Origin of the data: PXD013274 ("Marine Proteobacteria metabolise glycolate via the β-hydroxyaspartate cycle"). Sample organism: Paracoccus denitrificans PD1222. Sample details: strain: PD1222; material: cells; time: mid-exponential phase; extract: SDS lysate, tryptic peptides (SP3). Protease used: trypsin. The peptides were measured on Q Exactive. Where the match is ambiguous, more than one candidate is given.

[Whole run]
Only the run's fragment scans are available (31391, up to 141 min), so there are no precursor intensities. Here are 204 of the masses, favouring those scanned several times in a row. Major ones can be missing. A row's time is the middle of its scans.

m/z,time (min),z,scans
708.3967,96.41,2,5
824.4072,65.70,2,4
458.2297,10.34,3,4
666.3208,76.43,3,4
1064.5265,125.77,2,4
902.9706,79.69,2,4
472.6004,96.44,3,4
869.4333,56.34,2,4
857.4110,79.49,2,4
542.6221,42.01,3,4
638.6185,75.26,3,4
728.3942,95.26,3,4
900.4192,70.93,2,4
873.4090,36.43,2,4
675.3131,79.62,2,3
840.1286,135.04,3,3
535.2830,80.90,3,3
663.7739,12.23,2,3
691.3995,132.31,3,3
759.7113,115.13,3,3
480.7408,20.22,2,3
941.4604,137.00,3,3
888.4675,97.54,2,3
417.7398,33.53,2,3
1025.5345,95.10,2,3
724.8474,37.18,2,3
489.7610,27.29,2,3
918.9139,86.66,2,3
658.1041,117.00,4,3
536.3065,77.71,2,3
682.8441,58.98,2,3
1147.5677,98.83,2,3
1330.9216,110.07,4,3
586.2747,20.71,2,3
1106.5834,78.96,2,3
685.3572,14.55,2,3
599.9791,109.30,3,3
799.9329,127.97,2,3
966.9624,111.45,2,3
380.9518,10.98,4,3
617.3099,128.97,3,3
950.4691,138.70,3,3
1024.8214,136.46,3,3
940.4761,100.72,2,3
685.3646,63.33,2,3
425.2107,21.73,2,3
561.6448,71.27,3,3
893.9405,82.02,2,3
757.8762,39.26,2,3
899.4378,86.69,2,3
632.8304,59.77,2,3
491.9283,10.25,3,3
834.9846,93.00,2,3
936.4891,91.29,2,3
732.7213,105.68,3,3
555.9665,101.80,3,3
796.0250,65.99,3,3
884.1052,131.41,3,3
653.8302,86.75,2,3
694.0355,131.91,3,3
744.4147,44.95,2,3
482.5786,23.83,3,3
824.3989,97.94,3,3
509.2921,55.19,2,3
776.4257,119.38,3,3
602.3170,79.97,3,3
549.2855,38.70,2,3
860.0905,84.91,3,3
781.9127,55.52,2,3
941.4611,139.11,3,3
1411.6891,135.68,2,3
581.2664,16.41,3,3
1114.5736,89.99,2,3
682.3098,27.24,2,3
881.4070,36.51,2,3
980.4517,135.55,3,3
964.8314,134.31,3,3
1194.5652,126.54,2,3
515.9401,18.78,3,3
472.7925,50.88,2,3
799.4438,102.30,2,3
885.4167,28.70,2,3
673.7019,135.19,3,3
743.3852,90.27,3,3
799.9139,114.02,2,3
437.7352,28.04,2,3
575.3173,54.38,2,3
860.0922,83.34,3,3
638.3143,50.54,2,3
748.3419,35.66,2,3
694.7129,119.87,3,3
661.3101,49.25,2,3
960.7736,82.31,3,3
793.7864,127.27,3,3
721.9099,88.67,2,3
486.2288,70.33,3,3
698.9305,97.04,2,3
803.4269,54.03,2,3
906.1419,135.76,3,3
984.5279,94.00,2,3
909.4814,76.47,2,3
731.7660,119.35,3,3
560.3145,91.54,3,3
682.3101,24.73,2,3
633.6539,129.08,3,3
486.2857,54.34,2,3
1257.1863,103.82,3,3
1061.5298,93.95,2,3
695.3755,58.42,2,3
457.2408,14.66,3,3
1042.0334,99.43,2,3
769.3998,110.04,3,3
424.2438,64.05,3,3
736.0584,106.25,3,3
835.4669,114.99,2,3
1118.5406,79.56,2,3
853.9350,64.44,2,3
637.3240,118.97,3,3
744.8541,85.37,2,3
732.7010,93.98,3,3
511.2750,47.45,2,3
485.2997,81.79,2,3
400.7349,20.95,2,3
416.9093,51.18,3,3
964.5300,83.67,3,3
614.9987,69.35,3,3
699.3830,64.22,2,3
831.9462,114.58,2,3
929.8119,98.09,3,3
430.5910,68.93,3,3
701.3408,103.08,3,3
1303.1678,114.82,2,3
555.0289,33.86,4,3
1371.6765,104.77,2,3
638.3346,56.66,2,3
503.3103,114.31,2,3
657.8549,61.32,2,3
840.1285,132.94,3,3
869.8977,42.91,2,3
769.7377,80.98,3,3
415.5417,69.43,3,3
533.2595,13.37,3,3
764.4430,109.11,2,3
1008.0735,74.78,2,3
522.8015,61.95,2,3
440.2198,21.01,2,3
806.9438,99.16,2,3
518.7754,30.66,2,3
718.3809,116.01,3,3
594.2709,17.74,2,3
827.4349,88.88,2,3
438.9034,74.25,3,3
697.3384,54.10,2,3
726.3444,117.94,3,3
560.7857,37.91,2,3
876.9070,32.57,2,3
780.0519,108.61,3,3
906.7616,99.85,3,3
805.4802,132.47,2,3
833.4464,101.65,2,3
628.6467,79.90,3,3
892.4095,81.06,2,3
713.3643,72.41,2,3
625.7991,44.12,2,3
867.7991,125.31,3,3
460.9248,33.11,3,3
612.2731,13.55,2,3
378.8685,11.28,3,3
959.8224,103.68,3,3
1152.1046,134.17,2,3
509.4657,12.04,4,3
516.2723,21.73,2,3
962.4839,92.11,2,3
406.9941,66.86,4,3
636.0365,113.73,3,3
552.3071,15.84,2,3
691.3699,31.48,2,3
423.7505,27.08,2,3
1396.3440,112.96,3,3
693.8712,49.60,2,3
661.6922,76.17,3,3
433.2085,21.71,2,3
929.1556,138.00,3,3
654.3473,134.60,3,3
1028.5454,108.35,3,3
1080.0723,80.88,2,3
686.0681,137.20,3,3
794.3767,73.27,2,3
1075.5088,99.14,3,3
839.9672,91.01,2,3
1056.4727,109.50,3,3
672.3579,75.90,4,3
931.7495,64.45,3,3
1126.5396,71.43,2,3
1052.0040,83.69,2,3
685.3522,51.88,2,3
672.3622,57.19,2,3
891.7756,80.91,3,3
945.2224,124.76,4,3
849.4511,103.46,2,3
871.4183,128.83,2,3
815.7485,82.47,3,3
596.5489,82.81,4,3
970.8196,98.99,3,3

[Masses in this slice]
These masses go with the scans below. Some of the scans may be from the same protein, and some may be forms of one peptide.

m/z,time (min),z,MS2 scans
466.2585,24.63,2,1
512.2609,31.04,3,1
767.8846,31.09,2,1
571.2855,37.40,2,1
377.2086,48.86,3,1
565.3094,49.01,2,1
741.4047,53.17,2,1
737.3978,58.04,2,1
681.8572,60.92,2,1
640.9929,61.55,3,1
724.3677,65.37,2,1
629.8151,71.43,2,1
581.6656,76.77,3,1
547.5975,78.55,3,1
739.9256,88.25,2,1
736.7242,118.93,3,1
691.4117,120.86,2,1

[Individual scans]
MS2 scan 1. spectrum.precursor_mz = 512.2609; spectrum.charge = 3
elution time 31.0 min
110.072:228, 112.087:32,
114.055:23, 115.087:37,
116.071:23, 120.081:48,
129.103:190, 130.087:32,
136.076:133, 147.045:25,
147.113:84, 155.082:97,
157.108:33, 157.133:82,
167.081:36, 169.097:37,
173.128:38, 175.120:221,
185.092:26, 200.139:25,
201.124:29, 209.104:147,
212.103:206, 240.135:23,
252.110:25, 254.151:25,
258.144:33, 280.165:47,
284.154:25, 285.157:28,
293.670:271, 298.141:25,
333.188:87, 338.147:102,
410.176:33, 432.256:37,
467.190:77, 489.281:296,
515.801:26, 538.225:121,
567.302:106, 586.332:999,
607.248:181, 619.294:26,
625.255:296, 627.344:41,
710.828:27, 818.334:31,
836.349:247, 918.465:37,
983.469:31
Suggested sequence: AHEEASPNLPGVSAR (confidence 99%)
Protein: Peptide deformylase-like (Pden_0645, A1AZR3)
Assignments: 110.07 Imm-H; 112.09 Imm-R-NH3; 155.08 PG internal; 157.11 y1-H2O; 167.08 SP-H2O internal; 175.12 y1; 185.09 SP internal; 209.10 b2; 212.10 PN internal; 240.14 VSA-H2O internal; 254.15 PGV internal; 258.14 VSA internal; 285.16 y6-NH3²⁺; 293.67 y6²⁺; 333.19 y3; 338.15 b3; 432.26 y4; 467.19 b4; 489.28 y5; 538.23 b5; 586.33 y6; 607.25 b6-H2O; 625.26 b6; 818.33 b8-H2O; 836.35 b8

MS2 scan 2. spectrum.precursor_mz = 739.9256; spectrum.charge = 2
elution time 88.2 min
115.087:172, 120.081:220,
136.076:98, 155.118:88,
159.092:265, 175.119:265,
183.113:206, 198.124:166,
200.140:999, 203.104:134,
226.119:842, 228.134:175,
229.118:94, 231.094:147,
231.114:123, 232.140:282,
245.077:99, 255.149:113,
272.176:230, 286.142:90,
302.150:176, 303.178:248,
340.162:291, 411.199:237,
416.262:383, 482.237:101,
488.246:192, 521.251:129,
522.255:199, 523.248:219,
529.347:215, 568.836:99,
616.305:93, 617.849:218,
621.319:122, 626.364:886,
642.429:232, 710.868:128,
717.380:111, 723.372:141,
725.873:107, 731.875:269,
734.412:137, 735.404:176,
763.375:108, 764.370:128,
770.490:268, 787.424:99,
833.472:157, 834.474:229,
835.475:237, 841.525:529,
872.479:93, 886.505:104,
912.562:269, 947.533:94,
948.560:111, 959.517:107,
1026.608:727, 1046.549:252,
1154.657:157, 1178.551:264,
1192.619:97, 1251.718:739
Suggested sequence: NLPQNAAQLILAGR (confidence 99%)
Protein: Antifreeze glycopeptide polyprotein (Pden_1280, A1B1J1)
Assignments: 175.12 y1; 198.12 PQ-CO internal; 200.14 a2; 226.12 PQ internal; 228.13 b2; 232.14 y2; 303.18 y3; 340.16 PQN internal; 411.20 PQNA internal; 416.26 y4; 482.24 PQNAA internal; 529.35 y5; 617.85 y12-NH3²⁺; 626.36 y12²⁺; 642.43 y6; 770.49 y7; 841.53 y8; 912.56 y9; 1026.61 y10; 1154.66 y11; 1251.72 y12

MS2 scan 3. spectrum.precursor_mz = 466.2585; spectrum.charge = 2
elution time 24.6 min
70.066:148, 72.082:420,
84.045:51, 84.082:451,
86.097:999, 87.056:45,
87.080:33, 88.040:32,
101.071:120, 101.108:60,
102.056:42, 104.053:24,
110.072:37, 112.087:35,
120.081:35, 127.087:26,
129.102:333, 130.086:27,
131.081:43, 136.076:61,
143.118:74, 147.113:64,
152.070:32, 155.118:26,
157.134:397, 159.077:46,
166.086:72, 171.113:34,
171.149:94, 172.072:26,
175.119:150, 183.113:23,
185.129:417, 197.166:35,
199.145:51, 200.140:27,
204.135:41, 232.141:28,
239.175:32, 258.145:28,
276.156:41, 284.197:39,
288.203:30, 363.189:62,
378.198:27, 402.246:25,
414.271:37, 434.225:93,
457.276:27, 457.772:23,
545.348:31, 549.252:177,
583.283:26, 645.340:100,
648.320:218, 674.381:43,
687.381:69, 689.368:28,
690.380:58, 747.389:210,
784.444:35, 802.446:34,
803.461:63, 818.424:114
Suggested sequence: LAVVDASEK (confidence 99%)
Protein: Peptide deformylase-like (Pden_0645, A1AZR3)
Assignments: 72.08 Imm-V; 84.05 Imm-E-H2O; 84.08 Imm-K-NH3; 86.10 Imm-L/I; 88.04 Imm-D; 101.11 Imm-K; 102.06 Imm-E; 129.10 y1-H2O; 130.09 y1-NH3; 131.08 AS-CO internal; 143.12 AV-CO internal; 147.11 y1; 157.13 a2; 159.08 AS internal; 171.11 AV internal; 171.15 VV-CO internal; 185.13 b2; 199.15 VV internal; 258.15 y2-H2O; 276.16 y2; 284.20 b3; 363.19 y3; 434.23 y4; 549.25 y5; 648.32 y6; 747.39 y7; 818.42 y8

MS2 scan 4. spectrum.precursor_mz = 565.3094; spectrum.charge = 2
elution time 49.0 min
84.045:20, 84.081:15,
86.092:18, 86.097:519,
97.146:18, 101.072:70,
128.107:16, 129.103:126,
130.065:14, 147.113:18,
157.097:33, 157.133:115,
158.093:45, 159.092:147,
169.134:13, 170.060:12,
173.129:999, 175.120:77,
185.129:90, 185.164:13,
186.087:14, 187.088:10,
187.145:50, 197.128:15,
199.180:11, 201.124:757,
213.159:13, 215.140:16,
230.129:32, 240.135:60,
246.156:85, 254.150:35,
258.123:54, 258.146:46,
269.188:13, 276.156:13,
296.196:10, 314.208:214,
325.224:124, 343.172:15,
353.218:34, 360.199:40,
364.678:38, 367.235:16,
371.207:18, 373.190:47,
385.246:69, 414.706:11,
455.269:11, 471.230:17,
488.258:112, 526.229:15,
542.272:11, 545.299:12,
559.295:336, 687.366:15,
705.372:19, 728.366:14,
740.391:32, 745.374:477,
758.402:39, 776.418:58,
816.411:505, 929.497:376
Suggested sequence: TVIAWAQNAR (confidence 99%)
Protein: Cobaltochelatase subunit CobS (Pden_2189, A1B437)
Assignments: 84.05 Imm-Q-NH3; 86.10 Imm-L/I; 101.07 Imm-Q; 157.13 IA-CO internal; 158.09 y1-NH3; 159.09 Imm-W; 173.13 a2; 175.12 y1; 185.13 IA internal; 185.16 VI-CO internal; 186.09 NA internal; 201.12 b2; 213.16 VI internal; 230.13 AW-CO internal; 246.16 y2; 258.12 AW internal; 296.20 b3-H2O; 314.21 b3; 343.17 y3-NH3; 360.20 y3; 364.68 y6-NH3²⁺; 367.24 b4-H2O; 371.21 IAW internal; 373.19 y6²⁺; 385.25 b4; 471.23 y4-NH3; 488.26 y4; 542.27 y5-NH3; 559.30 y5; 745.37 y6; 816.41 y7; 929.50 y8

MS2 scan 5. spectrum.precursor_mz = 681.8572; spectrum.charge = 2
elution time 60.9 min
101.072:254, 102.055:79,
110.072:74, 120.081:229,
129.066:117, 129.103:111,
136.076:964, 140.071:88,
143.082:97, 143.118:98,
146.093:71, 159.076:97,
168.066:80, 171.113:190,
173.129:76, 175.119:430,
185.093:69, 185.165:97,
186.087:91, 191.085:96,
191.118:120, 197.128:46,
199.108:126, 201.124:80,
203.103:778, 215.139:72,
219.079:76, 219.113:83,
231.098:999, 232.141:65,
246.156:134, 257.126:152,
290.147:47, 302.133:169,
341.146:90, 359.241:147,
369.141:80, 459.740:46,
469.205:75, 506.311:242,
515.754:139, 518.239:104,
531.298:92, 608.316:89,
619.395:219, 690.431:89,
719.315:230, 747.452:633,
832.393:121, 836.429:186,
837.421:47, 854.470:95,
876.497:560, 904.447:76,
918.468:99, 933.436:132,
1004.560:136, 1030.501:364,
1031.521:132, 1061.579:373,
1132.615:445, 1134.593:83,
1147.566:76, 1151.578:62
Suggested sequence: TEAGQEGALFLAR (confidence 99%)
Protein: Antifreeze glycopeptide polyprotein (Pden_1280, A1B1J1)
Assignments: 101.07 Imm-Q; 102.06 Imm-E; 120.08 Imm-F; 129.07 AG internal; 175.12 y1; 186.09 GQ internal; 203.10 a2; 231.10 b2; 246.16 y2; 257.13 AGQ internal; 302.13 b3; 341.15 b4-H2O; 359.24 y3; 469.21 b5-H2O; 506.31 y4; 531.30 y10²⁺; 619.40 y5; 690.43 y6; 747.45 y7; 876.50 y8; 1004.56 y9; 1061.58 y10; 1132.62 y11

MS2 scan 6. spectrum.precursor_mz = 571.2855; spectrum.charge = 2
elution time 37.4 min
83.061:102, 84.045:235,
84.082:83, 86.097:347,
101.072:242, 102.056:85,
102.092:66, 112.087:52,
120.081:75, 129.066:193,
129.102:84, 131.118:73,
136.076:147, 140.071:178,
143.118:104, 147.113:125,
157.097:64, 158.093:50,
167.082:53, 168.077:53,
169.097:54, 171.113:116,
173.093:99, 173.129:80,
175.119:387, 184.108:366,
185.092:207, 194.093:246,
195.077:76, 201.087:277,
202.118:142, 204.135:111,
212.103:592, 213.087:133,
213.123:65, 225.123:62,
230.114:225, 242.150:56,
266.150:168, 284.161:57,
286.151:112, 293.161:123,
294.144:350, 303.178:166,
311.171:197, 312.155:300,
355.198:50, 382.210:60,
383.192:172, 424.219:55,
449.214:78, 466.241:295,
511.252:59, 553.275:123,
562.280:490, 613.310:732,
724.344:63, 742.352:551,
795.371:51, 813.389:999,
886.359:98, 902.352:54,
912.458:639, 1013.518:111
Suggested sequence: QTVAEFYQR (confidence 99%)
Protein: Cobaltochelatase subunit CobS (Pden_2189, A1B437)
Assignments: 84.05 Imm-E-H2O; 101.07 a1; 102.06 Imm-E; 112.09 Imm-R-NH3; 120.08 Imm-F; 136.08 Imm-Y; 143.12 VA-CO internal; 158.09 y1-NH3; 171.11 VA internal; 173.09 AE-CO internal; 175.12 y1; 201.09 AE internal; 202.12 a2; 212.10 b2-H2O; 213.09 b2-NH3; 230.11 b2; 286.15 y2-NH3; 303.18 y2; 311.17 b3-H2O; 312.16 b3-NH3; 382.21 b4-H2O; 383.19 b4-NH3; 449.21 y3-NH3; 466.24 y3; 511.25 b5-H2O; 562.28 precursor-H2O²⁺; 613.31 y4; 724.34 y5-H2O; 742.35 y5; 813.39 y6; 912.46 y7

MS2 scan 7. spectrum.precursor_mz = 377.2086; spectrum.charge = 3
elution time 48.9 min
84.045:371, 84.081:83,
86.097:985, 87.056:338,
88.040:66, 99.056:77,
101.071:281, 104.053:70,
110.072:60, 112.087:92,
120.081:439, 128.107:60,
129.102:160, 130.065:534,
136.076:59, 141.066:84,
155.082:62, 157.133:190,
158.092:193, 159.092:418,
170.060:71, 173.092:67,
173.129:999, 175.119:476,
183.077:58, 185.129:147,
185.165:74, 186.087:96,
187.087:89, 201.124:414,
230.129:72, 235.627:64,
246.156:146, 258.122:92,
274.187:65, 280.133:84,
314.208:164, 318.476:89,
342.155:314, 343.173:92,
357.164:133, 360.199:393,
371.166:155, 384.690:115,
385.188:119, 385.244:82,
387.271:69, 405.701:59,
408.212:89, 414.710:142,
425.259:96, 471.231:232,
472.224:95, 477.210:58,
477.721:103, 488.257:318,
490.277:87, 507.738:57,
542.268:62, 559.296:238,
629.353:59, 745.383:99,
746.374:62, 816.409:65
The same neutral mass as scan 4, in a different charge state and at about the same time. Shared peaks include scan 4's b4, y1, y2, y3, y4, y5, y6 and y7.
Suggested sequence: TVIAWAQNAR (confidence 99%)
Protein: Cobaltochelatase subunit CobS (Pden_2189, A1B437)
Assignments: 84.05 Imm-Q-NH3; 86.10 Imm-L/I; 87.06 Imm-N; 101.07 Imm-Q; 112.09 Imm-R-NH3; 157.13 IA-CO internal; 158.09 y1-NH3; 159.09 Imm-W; 173.13 a2; 175.12 y1; 185.13 IA internal; 186.09 NA internal; 201.12 b2; 230.13 AW-CO internal; 246.16 y2; 258.12 AW internal; 314.21 b3; 343.17 y3-NH3; 360.20 y3; 385.24 b4; 471.23 y4-NH3; 488.26 y4; 542.27 y5-NH3; 559.30 y5; 745.38 y6; 816.41 y7

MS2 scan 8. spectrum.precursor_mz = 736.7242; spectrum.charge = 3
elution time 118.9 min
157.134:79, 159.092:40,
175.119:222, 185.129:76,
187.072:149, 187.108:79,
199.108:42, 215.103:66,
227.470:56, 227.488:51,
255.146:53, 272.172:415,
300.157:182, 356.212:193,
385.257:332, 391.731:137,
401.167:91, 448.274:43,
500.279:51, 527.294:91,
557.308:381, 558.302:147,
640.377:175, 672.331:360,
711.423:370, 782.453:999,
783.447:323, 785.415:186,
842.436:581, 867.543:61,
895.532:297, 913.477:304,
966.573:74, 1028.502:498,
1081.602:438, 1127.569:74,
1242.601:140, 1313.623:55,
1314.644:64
Suggested sequence: RGEALLAAIADVDAGLDGDLPR (confidence 99%)
Protein: Antifreeze glycopeptide polyprotein (Pden_1280, A1B1J1)
Assignments: 157.13 AL-CO internal; 175.12 y1; 185.13 AL internal; 187.07 GE internal; 187.11 DV-CO internal; 215.10 DV internal; 255.15 y2-NH3; 272.17 y2; 300.16 IAD internal; 356.21 b7²⁺; 385.26 y3; 391.73 b8²⁺; 401.17 ADVD internal; 448.27 b9²⁺; 500.28 y4; 527.29 b5; 557.31 y5; 640.38 b6; 672.33 y6; 711.42 b7; 782.45 b8; 785.42 y7; 842.44 y8; 867.54 a9; 895.53 b9; 913.48 y9; 966.57 b10; 1028.50 y10; 1081.60 b11; 1127.57 y11; 1242.60 y12; 1313.62 y13

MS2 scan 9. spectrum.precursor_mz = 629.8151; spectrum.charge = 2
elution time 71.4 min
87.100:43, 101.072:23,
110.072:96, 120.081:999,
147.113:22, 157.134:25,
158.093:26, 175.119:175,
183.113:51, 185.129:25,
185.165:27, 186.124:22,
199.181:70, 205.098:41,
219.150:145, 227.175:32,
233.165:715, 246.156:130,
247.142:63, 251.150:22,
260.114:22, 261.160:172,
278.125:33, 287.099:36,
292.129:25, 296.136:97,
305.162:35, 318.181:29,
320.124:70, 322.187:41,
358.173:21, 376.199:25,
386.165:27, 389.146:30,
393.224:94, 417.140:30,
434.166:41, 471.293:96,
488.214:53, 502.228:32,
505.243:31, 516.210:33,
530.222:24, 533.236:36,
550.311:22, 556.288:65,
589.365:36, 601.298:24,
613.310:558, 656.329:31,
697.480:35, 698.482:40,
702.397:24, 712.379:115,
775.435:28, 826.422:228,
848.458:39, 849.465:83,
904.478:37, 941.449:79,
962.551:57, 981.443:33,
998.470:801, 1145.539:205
Suggested sequence: IFGDNVGYAFR (confidence 99%)
Protein: Cobaltochelatase subunit CobS (Pden_2189, A1B437)
Assignments: 120.08 Imm-F; 158.09 y1-NH3; 175.12 y1; 205.10 FG internal; 233.17 a2; 261.16 b2; 287.10 GDN internal; 292.13 GYA internal; 305.16 y2-NH3; 318.18 b3; 320.12 FGD internal; 322.19 y2; 376.20 y3-NH3; 386.17 GDNV internal; 393.22 y3; 434.17 FGDN internal; 530.22 b5-NH3; 556.29 y4; 613.31 y5; 712.38 y6; 826.42 y7; 941.45 y8; 981.44 y9-NH3; 998.47 y9; 1145.54 y10

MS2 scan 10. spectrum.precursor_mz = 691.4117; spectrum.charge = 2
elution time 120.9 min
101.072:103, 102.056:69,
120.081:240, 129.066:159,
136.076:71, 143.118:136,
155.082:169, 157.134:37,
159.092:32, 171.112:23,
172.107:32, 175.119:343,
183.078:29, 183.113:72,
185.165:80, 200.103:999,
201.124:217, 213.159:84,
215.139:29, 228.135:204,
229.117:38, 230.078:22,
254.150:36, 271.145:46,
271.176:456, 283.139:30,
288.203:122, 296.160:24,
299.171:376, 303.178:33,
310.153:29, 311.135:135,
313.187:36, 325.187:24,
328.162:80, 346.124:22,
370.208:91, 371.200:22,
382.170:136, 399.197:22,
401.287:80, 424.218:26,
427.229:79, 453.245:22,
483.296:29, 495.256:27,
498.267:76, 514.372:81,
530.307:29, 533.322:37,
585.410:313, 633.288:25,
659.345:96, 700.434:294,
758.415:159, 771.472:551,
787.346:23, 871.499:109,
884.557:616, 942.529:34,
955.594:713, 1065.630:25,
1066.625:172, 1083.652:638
Suggested sequence: AGAVQALADALLLR (confidence 99%)
Protein: Antifreeze glycopeptide polyprotein (Pden_1280, A1B1J1)
Assignments: 101.07 a2; 129.07 b2; 143.12 AV-CO internal; 171.11 AV internal; 172.11 a3; 175.12 y1; 200.10 b3; 228.14 VQ internal; 271.18 y2-NH3; 288.20 y2; 299.17 b4; 313.19 QAL internal; 370.21 AVQA internal; 401.29 y3; 427.23 b5; 498.27 b6; 514.37 y4; 533.32 y10-H2O²⁺; 585.41 y5; 700.43 y6; 771.47 y7; 884.56 y8; 955.59 y9; 1066.63 y10-NH3; 1083.65 y10
Likely interfering peptide: DLNDTEVLEVAIVENIQR [z=3] - 229.12 b2; 303.18 y2; 530.31 y4; 659.35 y5; 758.42 y6; 787.35 b7; 871.50 y7

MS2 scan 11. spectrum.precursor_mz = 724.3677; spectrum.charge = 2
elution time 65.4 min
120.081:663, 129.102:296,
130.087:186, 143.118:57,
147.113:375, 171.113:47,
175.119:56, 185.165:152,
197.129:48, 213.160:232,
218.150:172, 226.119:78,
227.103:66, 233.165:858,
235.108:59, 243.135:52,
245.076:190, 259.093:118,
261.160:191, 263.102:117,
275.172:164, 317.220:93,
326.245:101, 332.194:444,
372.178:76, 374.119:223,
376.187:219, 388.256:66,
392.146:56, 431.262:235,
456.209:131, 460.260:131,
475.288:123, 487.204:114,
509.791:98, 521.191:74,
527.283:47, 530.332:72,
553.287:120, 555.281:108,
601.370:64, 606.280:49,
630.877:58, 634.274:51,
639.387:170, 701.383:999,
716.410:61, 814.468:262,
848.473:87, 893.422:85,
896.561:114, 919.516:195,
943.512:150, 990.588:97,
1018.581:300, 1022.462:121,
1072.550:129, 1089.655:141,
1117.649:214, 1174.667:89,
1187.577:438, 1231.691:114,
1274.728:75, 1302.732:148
Suggested sequence: LFDEELPESAAVK (confidence 99%)
Protein: Cobaltochelatase subunit CobS (Pden_2189, A1B437)
Assignments: 120.08 Imm-F; 129.10 y1-H2O; 130.09 y1-NH3; 143.12 AV-CO internal; 147.11 y1; 171.11 AV internal; 227.10 PE internal; 233.17 a2; 235.11 FD-CO internal; 243.14 EL internal; 245.08 DE internal; 259.09 EE internal; 261.16 b2; 263.10 FD internal; 317.22 y3; 372.18 EEL internal; 374.12 DEE internal; 376.19 b3; 388.26 y4; 392.15 FDE internal; 456.21 PESAA internal; 475.29 y5; 487.20 DEEL internal; 521.19 FDEE internal; 555.28 PESAAV internal; 606.28 a5; 634.27 b5; 701.38 y7; 814.47 y8; 943.51 y9; 1072.55 y10; 1187.58 y11

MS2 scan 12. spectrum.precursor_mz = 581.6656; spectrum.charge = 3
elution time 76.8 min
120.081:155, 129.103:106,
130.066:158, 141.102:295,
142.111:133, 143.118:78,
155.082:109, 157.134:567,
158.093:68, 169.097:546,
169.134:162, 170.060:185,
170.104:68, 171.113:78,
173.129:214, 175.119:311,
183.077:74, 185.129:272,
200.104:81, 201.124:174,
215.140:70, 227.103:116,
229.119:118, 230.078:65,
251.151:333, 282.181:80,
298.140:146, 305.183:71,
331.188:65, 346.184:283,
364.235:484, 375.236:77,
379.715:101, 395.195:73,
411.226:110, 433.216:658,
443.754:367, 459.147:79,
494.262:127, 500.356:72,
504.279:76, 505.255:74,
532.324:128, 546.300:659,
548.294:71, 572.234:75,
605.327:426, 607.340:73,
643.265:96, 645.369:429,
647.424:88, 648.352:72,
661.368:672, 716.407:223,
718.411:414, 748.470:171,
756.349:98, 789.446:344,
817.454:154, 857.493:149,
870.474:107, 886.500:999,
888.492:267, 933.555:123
Suggested sequence: LHLPAEPVPAITETVR (confidence 99%)
Protein: Peptide deformylase-like (Pden_0645, A1AZR3)
Assignments: 158.09 y1-NH3; 175.12 y1; 251.15 b2; 282.18 LPA internal; 298.14 PAE internal; 331.19 b6²⁺; 364.24 b3; 375.24 y3; 379.72 b7²⁺; 395.20 PAEP internal; 411.23 LPAE internal; 443.75 y8²⁺; 494.26 PAEPV internal; 504.28 y4; 532.32 b5; 605.33 y5; 661.37 b6; 718.41 y6; 789.45 y7; 857.49 b8; 886.50 y8
Likely interfering peptide: AINDNDLVATAVLSGNR [z=3] - 185.13 b2; 346.18 y3; 433.22 y4; 546.30 y5; 645.37 y6; 716.41 y7; 756.35 b7; 817.45 y8; 888.49 y9

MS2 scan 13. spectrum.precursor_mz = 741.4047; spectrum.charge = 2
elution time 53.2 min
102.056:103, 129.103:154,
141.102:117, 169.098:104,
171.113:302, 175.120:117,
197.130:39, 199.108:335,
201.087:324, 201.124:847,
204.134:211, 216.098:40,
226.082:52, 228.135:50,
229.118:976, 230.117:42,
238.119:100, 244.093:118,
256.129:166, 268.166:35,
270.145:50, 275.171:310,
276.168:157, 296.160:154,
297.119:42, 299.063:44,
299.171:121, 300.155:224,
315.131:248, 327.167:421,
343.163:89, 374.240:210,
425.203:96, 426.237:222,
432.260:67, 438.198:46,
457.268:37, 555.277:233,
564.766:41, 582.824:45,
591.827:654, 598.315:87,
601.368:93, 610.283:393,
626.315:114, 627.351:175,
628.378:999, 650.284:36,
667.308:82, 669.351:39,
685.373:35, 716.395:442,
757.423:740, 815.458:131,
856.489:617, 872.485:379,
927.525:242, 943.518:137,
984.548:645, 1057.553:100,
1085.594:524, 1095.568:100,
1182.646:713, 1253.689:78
Suggested sequence: DIAPTGAVEPVGVTR (confidence 99%)
Protein: Antifreeze glycopeptide polyprotein (Pden_1280, A1B1J1)
Assignments: 102.06 Imm-E; 141.10 AP-CO internal; 169.10 AP internal; 171.11 AV internal; 175.12 y1; 197.13 PV internal; 199.11 PT internal; 201.12 a2; 228.14 GAV internal; 229.12 b2; 238.12 PTG-H2O internal; 256.13 PTG internal; 270.15 APT internal; 276.17 y2; 300.16 b3; 327.17 APTG internal; 426.24 PTGAV internal; 432.26 y4; 555.28 b6; 582.82 y12-H2O²⁺; 591.83 y12²⁺; 626.32 b7; 627.35 y13²⁺; 628.38 y6; 757.42 y7; 856.49 y8; 927.53 y9; 984.55 y10; 1085.59 y11; 1182.65 y12; 1253.69 y13

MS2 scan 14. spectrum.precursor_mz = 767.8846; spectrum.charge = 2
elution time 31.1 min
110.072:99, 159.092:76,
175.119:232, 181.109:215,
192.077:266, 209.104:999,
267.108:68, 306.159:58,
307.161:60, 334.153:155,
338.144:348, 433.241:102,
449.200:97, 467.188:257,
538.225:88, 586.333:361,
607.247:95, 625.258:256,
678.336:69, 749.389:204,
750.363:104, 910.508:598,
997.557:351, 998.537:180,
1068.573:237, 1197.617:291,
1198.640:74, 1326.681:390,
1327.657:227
Same neutral mass as scan 1, at another charge and at about the same time. Shared peaks include that scan's b2, b3, b4, b5, b6, y1 and y6.
Suggested sequence: AHEEASPNLPGVSAR (confidence 99%)
Protein: Peptide deformylase-like (Pden_0645, A1AZR3)
Assignments: 110.07 Imm-H; 175.12 y1; 181.11 a2; 209.10 b2; 267.11 HE internal; 338.14 b3; 467.19 b4; 538.23 b5; 586.33 y6; 607.25 b6-H2O; 625.26 b6; 910.51 y9; 997.56 y10; 1068.57 y11; 1197.62 y12; 1326.68 y13

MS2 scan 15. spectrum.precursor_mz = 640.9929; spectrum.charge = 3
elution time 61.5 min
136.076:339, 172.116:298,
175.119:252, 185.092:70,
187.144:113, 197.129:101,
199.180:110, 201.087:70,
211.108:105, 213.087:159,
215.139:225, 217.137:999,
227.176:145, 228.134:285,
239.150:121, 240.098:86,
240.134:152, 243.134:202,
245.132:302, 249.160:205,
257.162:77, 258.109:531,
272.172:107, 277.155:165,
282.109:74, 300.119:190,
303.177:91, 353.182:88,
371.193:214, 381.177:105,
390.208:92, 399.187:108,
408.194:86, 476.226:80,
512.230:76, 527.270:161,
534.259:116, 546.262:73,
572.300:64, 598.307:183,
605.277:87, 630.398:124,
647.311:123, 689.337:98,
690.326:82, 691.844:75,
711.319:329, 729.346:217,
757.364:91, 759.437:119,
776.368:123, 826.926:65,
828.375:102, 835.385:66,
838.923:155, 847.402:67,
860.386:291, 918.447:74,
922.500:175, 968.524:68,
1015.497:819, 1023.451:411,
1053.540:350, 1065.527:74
Suggested sequence: MIYLEQKPAASGGVWDR (confidence 99%)
Protein: Antifreeze glycopeptide polyprotein (Pden_1280, A1B1J1)
Assignments: 136.08 Imm-Y; 175.12 y1; 217.14 a2; 240.13 PAA internal; 245.13 b2; 353.18 LEQ-H2O internal; 371.19 LEQ internal; 408.19 b3; 476.23 y3; 534.26 YLEQ internal; 572.30 y11²⁺; 689.34 y6; 691.84 y13-H2O²⁺; 776.37 y7; 838.92 y15²⁺; 847.40 y8; 918.45 y9; 1015.50 y10

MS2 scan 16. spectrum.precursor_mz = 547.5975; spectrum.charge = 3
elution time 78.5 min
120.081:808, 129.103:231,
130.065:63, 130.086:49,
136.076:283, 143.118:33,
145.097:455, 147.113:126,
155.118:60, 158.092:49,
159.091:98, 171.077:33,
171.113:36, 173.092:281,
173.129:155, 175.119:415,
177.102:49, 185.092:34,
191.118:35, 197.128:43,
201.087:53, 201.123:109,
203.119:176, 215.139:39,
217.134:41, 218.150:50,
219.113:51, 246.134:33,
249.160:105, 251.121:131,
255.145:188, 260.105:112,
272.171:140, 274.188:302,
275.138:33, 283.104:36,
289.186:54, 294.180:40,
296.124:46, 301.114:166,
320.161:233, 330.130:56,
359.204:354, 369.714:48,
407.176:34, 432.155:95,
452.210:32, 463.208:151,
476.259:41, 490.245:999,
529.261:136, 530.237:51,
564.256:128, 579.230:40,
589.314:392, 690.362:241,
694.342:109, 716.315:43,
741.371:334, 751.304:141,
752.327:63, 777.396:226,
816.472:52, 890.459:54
Suggested sequence: TAFMQGDLSTVMSPR (confidence 99%)
Protein: Cobaltochelatase subunit CobS (Pden_2189, A1B437)
Assignments: 120.08 Imm-F; 145.10 a2; 158.09 y1-NH3; 173.09 b2; 173.13 LS-CO internal; 175.12 y1; 185.09 SP internal; 191.12 AF-CO internal; 201.12 LS internal; 219.11 AF internal; 255.15 y2-NH3; 260.11 MQ internal; 272.17 y2; 301.11 QGD internal; 320.16 b3; 359.20 y3; 407.18 FMQ internal; 432.16 MQGD internal; 490.25 y4; 589.31 y5; 690.36 y6; 751.30 b7; 777.40 y7

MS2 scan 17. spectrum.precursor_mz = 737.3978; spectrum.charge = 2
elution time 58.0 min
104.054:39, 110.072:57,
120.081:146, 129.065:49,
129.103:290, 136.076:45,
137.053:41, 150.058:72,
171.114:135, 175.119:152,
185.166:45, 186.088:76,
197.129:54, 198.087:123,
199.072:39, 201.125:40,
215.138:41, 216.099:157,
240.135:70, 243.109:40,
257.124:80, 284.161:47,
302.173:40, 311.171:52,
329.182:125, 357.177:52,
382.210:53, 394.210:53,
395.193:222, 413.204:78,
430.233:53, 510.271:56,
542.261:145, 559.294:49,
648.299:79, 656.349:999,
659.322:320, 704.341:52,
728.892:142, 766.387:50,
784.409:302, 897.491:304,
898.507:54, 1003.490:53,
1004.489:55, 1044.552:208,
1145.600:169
Suggested sequence: QSLTFLQPGQQAR (confidence 99%)
Protein: Putative FecR (Pden_1630, A1B2I4)
Assignments: 120.08 Imm-F; 175.12 y1; 186.09 GQ internal; 197.13 LT-H2O internal; 198.09 b2-H2O; 199.07 b2-NH3; 201.13 SL internal; 215.14 LT internal; 216.10 b2; 257.12 QQ internal; 284.16 SLT-H2O internal; 302.17 SLT internal; 311.17 b3-H2O; 329.18 b3; 413.20 b4-NH3; 430.23 b4; 542.26 y5-NH3; 559.29 y5; 656.35 y6; 728.89 precursor-NH3²⁺; 784.41 y7; 897.49 y8; 1044.55 y9; 1145.60 y10

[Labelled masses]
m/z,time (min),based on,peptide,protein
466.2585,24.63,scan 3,LAVVDASEK,Peptide deformylase-like (A1AZR3)
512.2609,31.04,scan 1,AHEEASPNLPGVSAR,Peptide deformylase-like (A1AZR3)
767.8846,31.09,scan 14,AHEEASPNLPGVSAR,Peptide deformylase-like (A1AZR3)
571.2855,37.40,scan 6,QTVAEFYQR,Cobaltochelatase subunit CobS (A1B437)
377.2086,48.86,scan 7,TVIAWAQNAR,Cobaltochelatase subunit CobS (A1B437)
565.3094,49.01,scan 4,TVIAWAQNAR,Cobaltochelatase subunit CobS (A1B437)
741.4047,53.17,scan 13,DIAPTGAVEPVGVTR,Antifreeze glycopeptide polyprotein (A1B1J1)
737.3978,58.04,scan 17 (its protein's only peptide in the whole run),QSLTFLQPGQQAR,Putative FecR (A1B2I4) (rests on one peptide)
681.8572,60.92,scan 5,TEAGQEGALFLAR,Antifreeze glycopeptide polyprotein (A1B1J1)
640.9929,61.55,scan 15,MIYLEQKPAASGGVWDR,Antifreeze glycopeptide polyprotein (A1B1J1)
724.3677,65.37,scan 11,LFDEELPESAAVK,Cobaltochelatase subunit CobS (A1B437)
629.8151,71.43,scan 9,IFGDNVGYAFR,Cobaltochelatase subunit CobS (A1B437)
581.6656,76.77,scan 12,LHLPAEPVPAITETVR,Peptide deformylase-like (A1AZR3)
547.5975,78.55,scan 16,TAFMQGDLSTVMSPR,Cobaltochelatase subunit CobS (A1B437)
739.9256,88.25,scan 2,NLPQNAAQLILAGR,Antifreeze glycopeptide polyprotein (A1B1J1)
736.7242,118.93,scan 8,RGEALLAAIADVDAGLDGDLPR,Antifreeze glycopeptide polyprotein (A1B1J1)
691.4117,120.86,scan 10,AGAVQALADALLLR,Antifreeze glycopeptide polyprotein (A1B1J1)

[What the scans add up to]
- Scans 1, 3, 12 and 14: 3 peptides of Peptide deformylase-like (Pden_0645, A1AZR3). These scans cover residues 14-29, 58-66 and 87-101 of its 166 residues.
- Scans 2, 5, 8, 10, 13 and 15: 6 peptides of Antifreeze glycopeptide polyprotein (Pden_1280, A1B1J1). These scans cover residues 65-79, 142-154, 328-358 and 466-501 of its 540 residues.
- Scans 4, 6, 7, 9, 11 and 16: 5 peptides of Cobaltochelatase subunit CobS (Pden_2189, A1B437). These scans cover residues 253-288 and 301-322 of its 324 residues.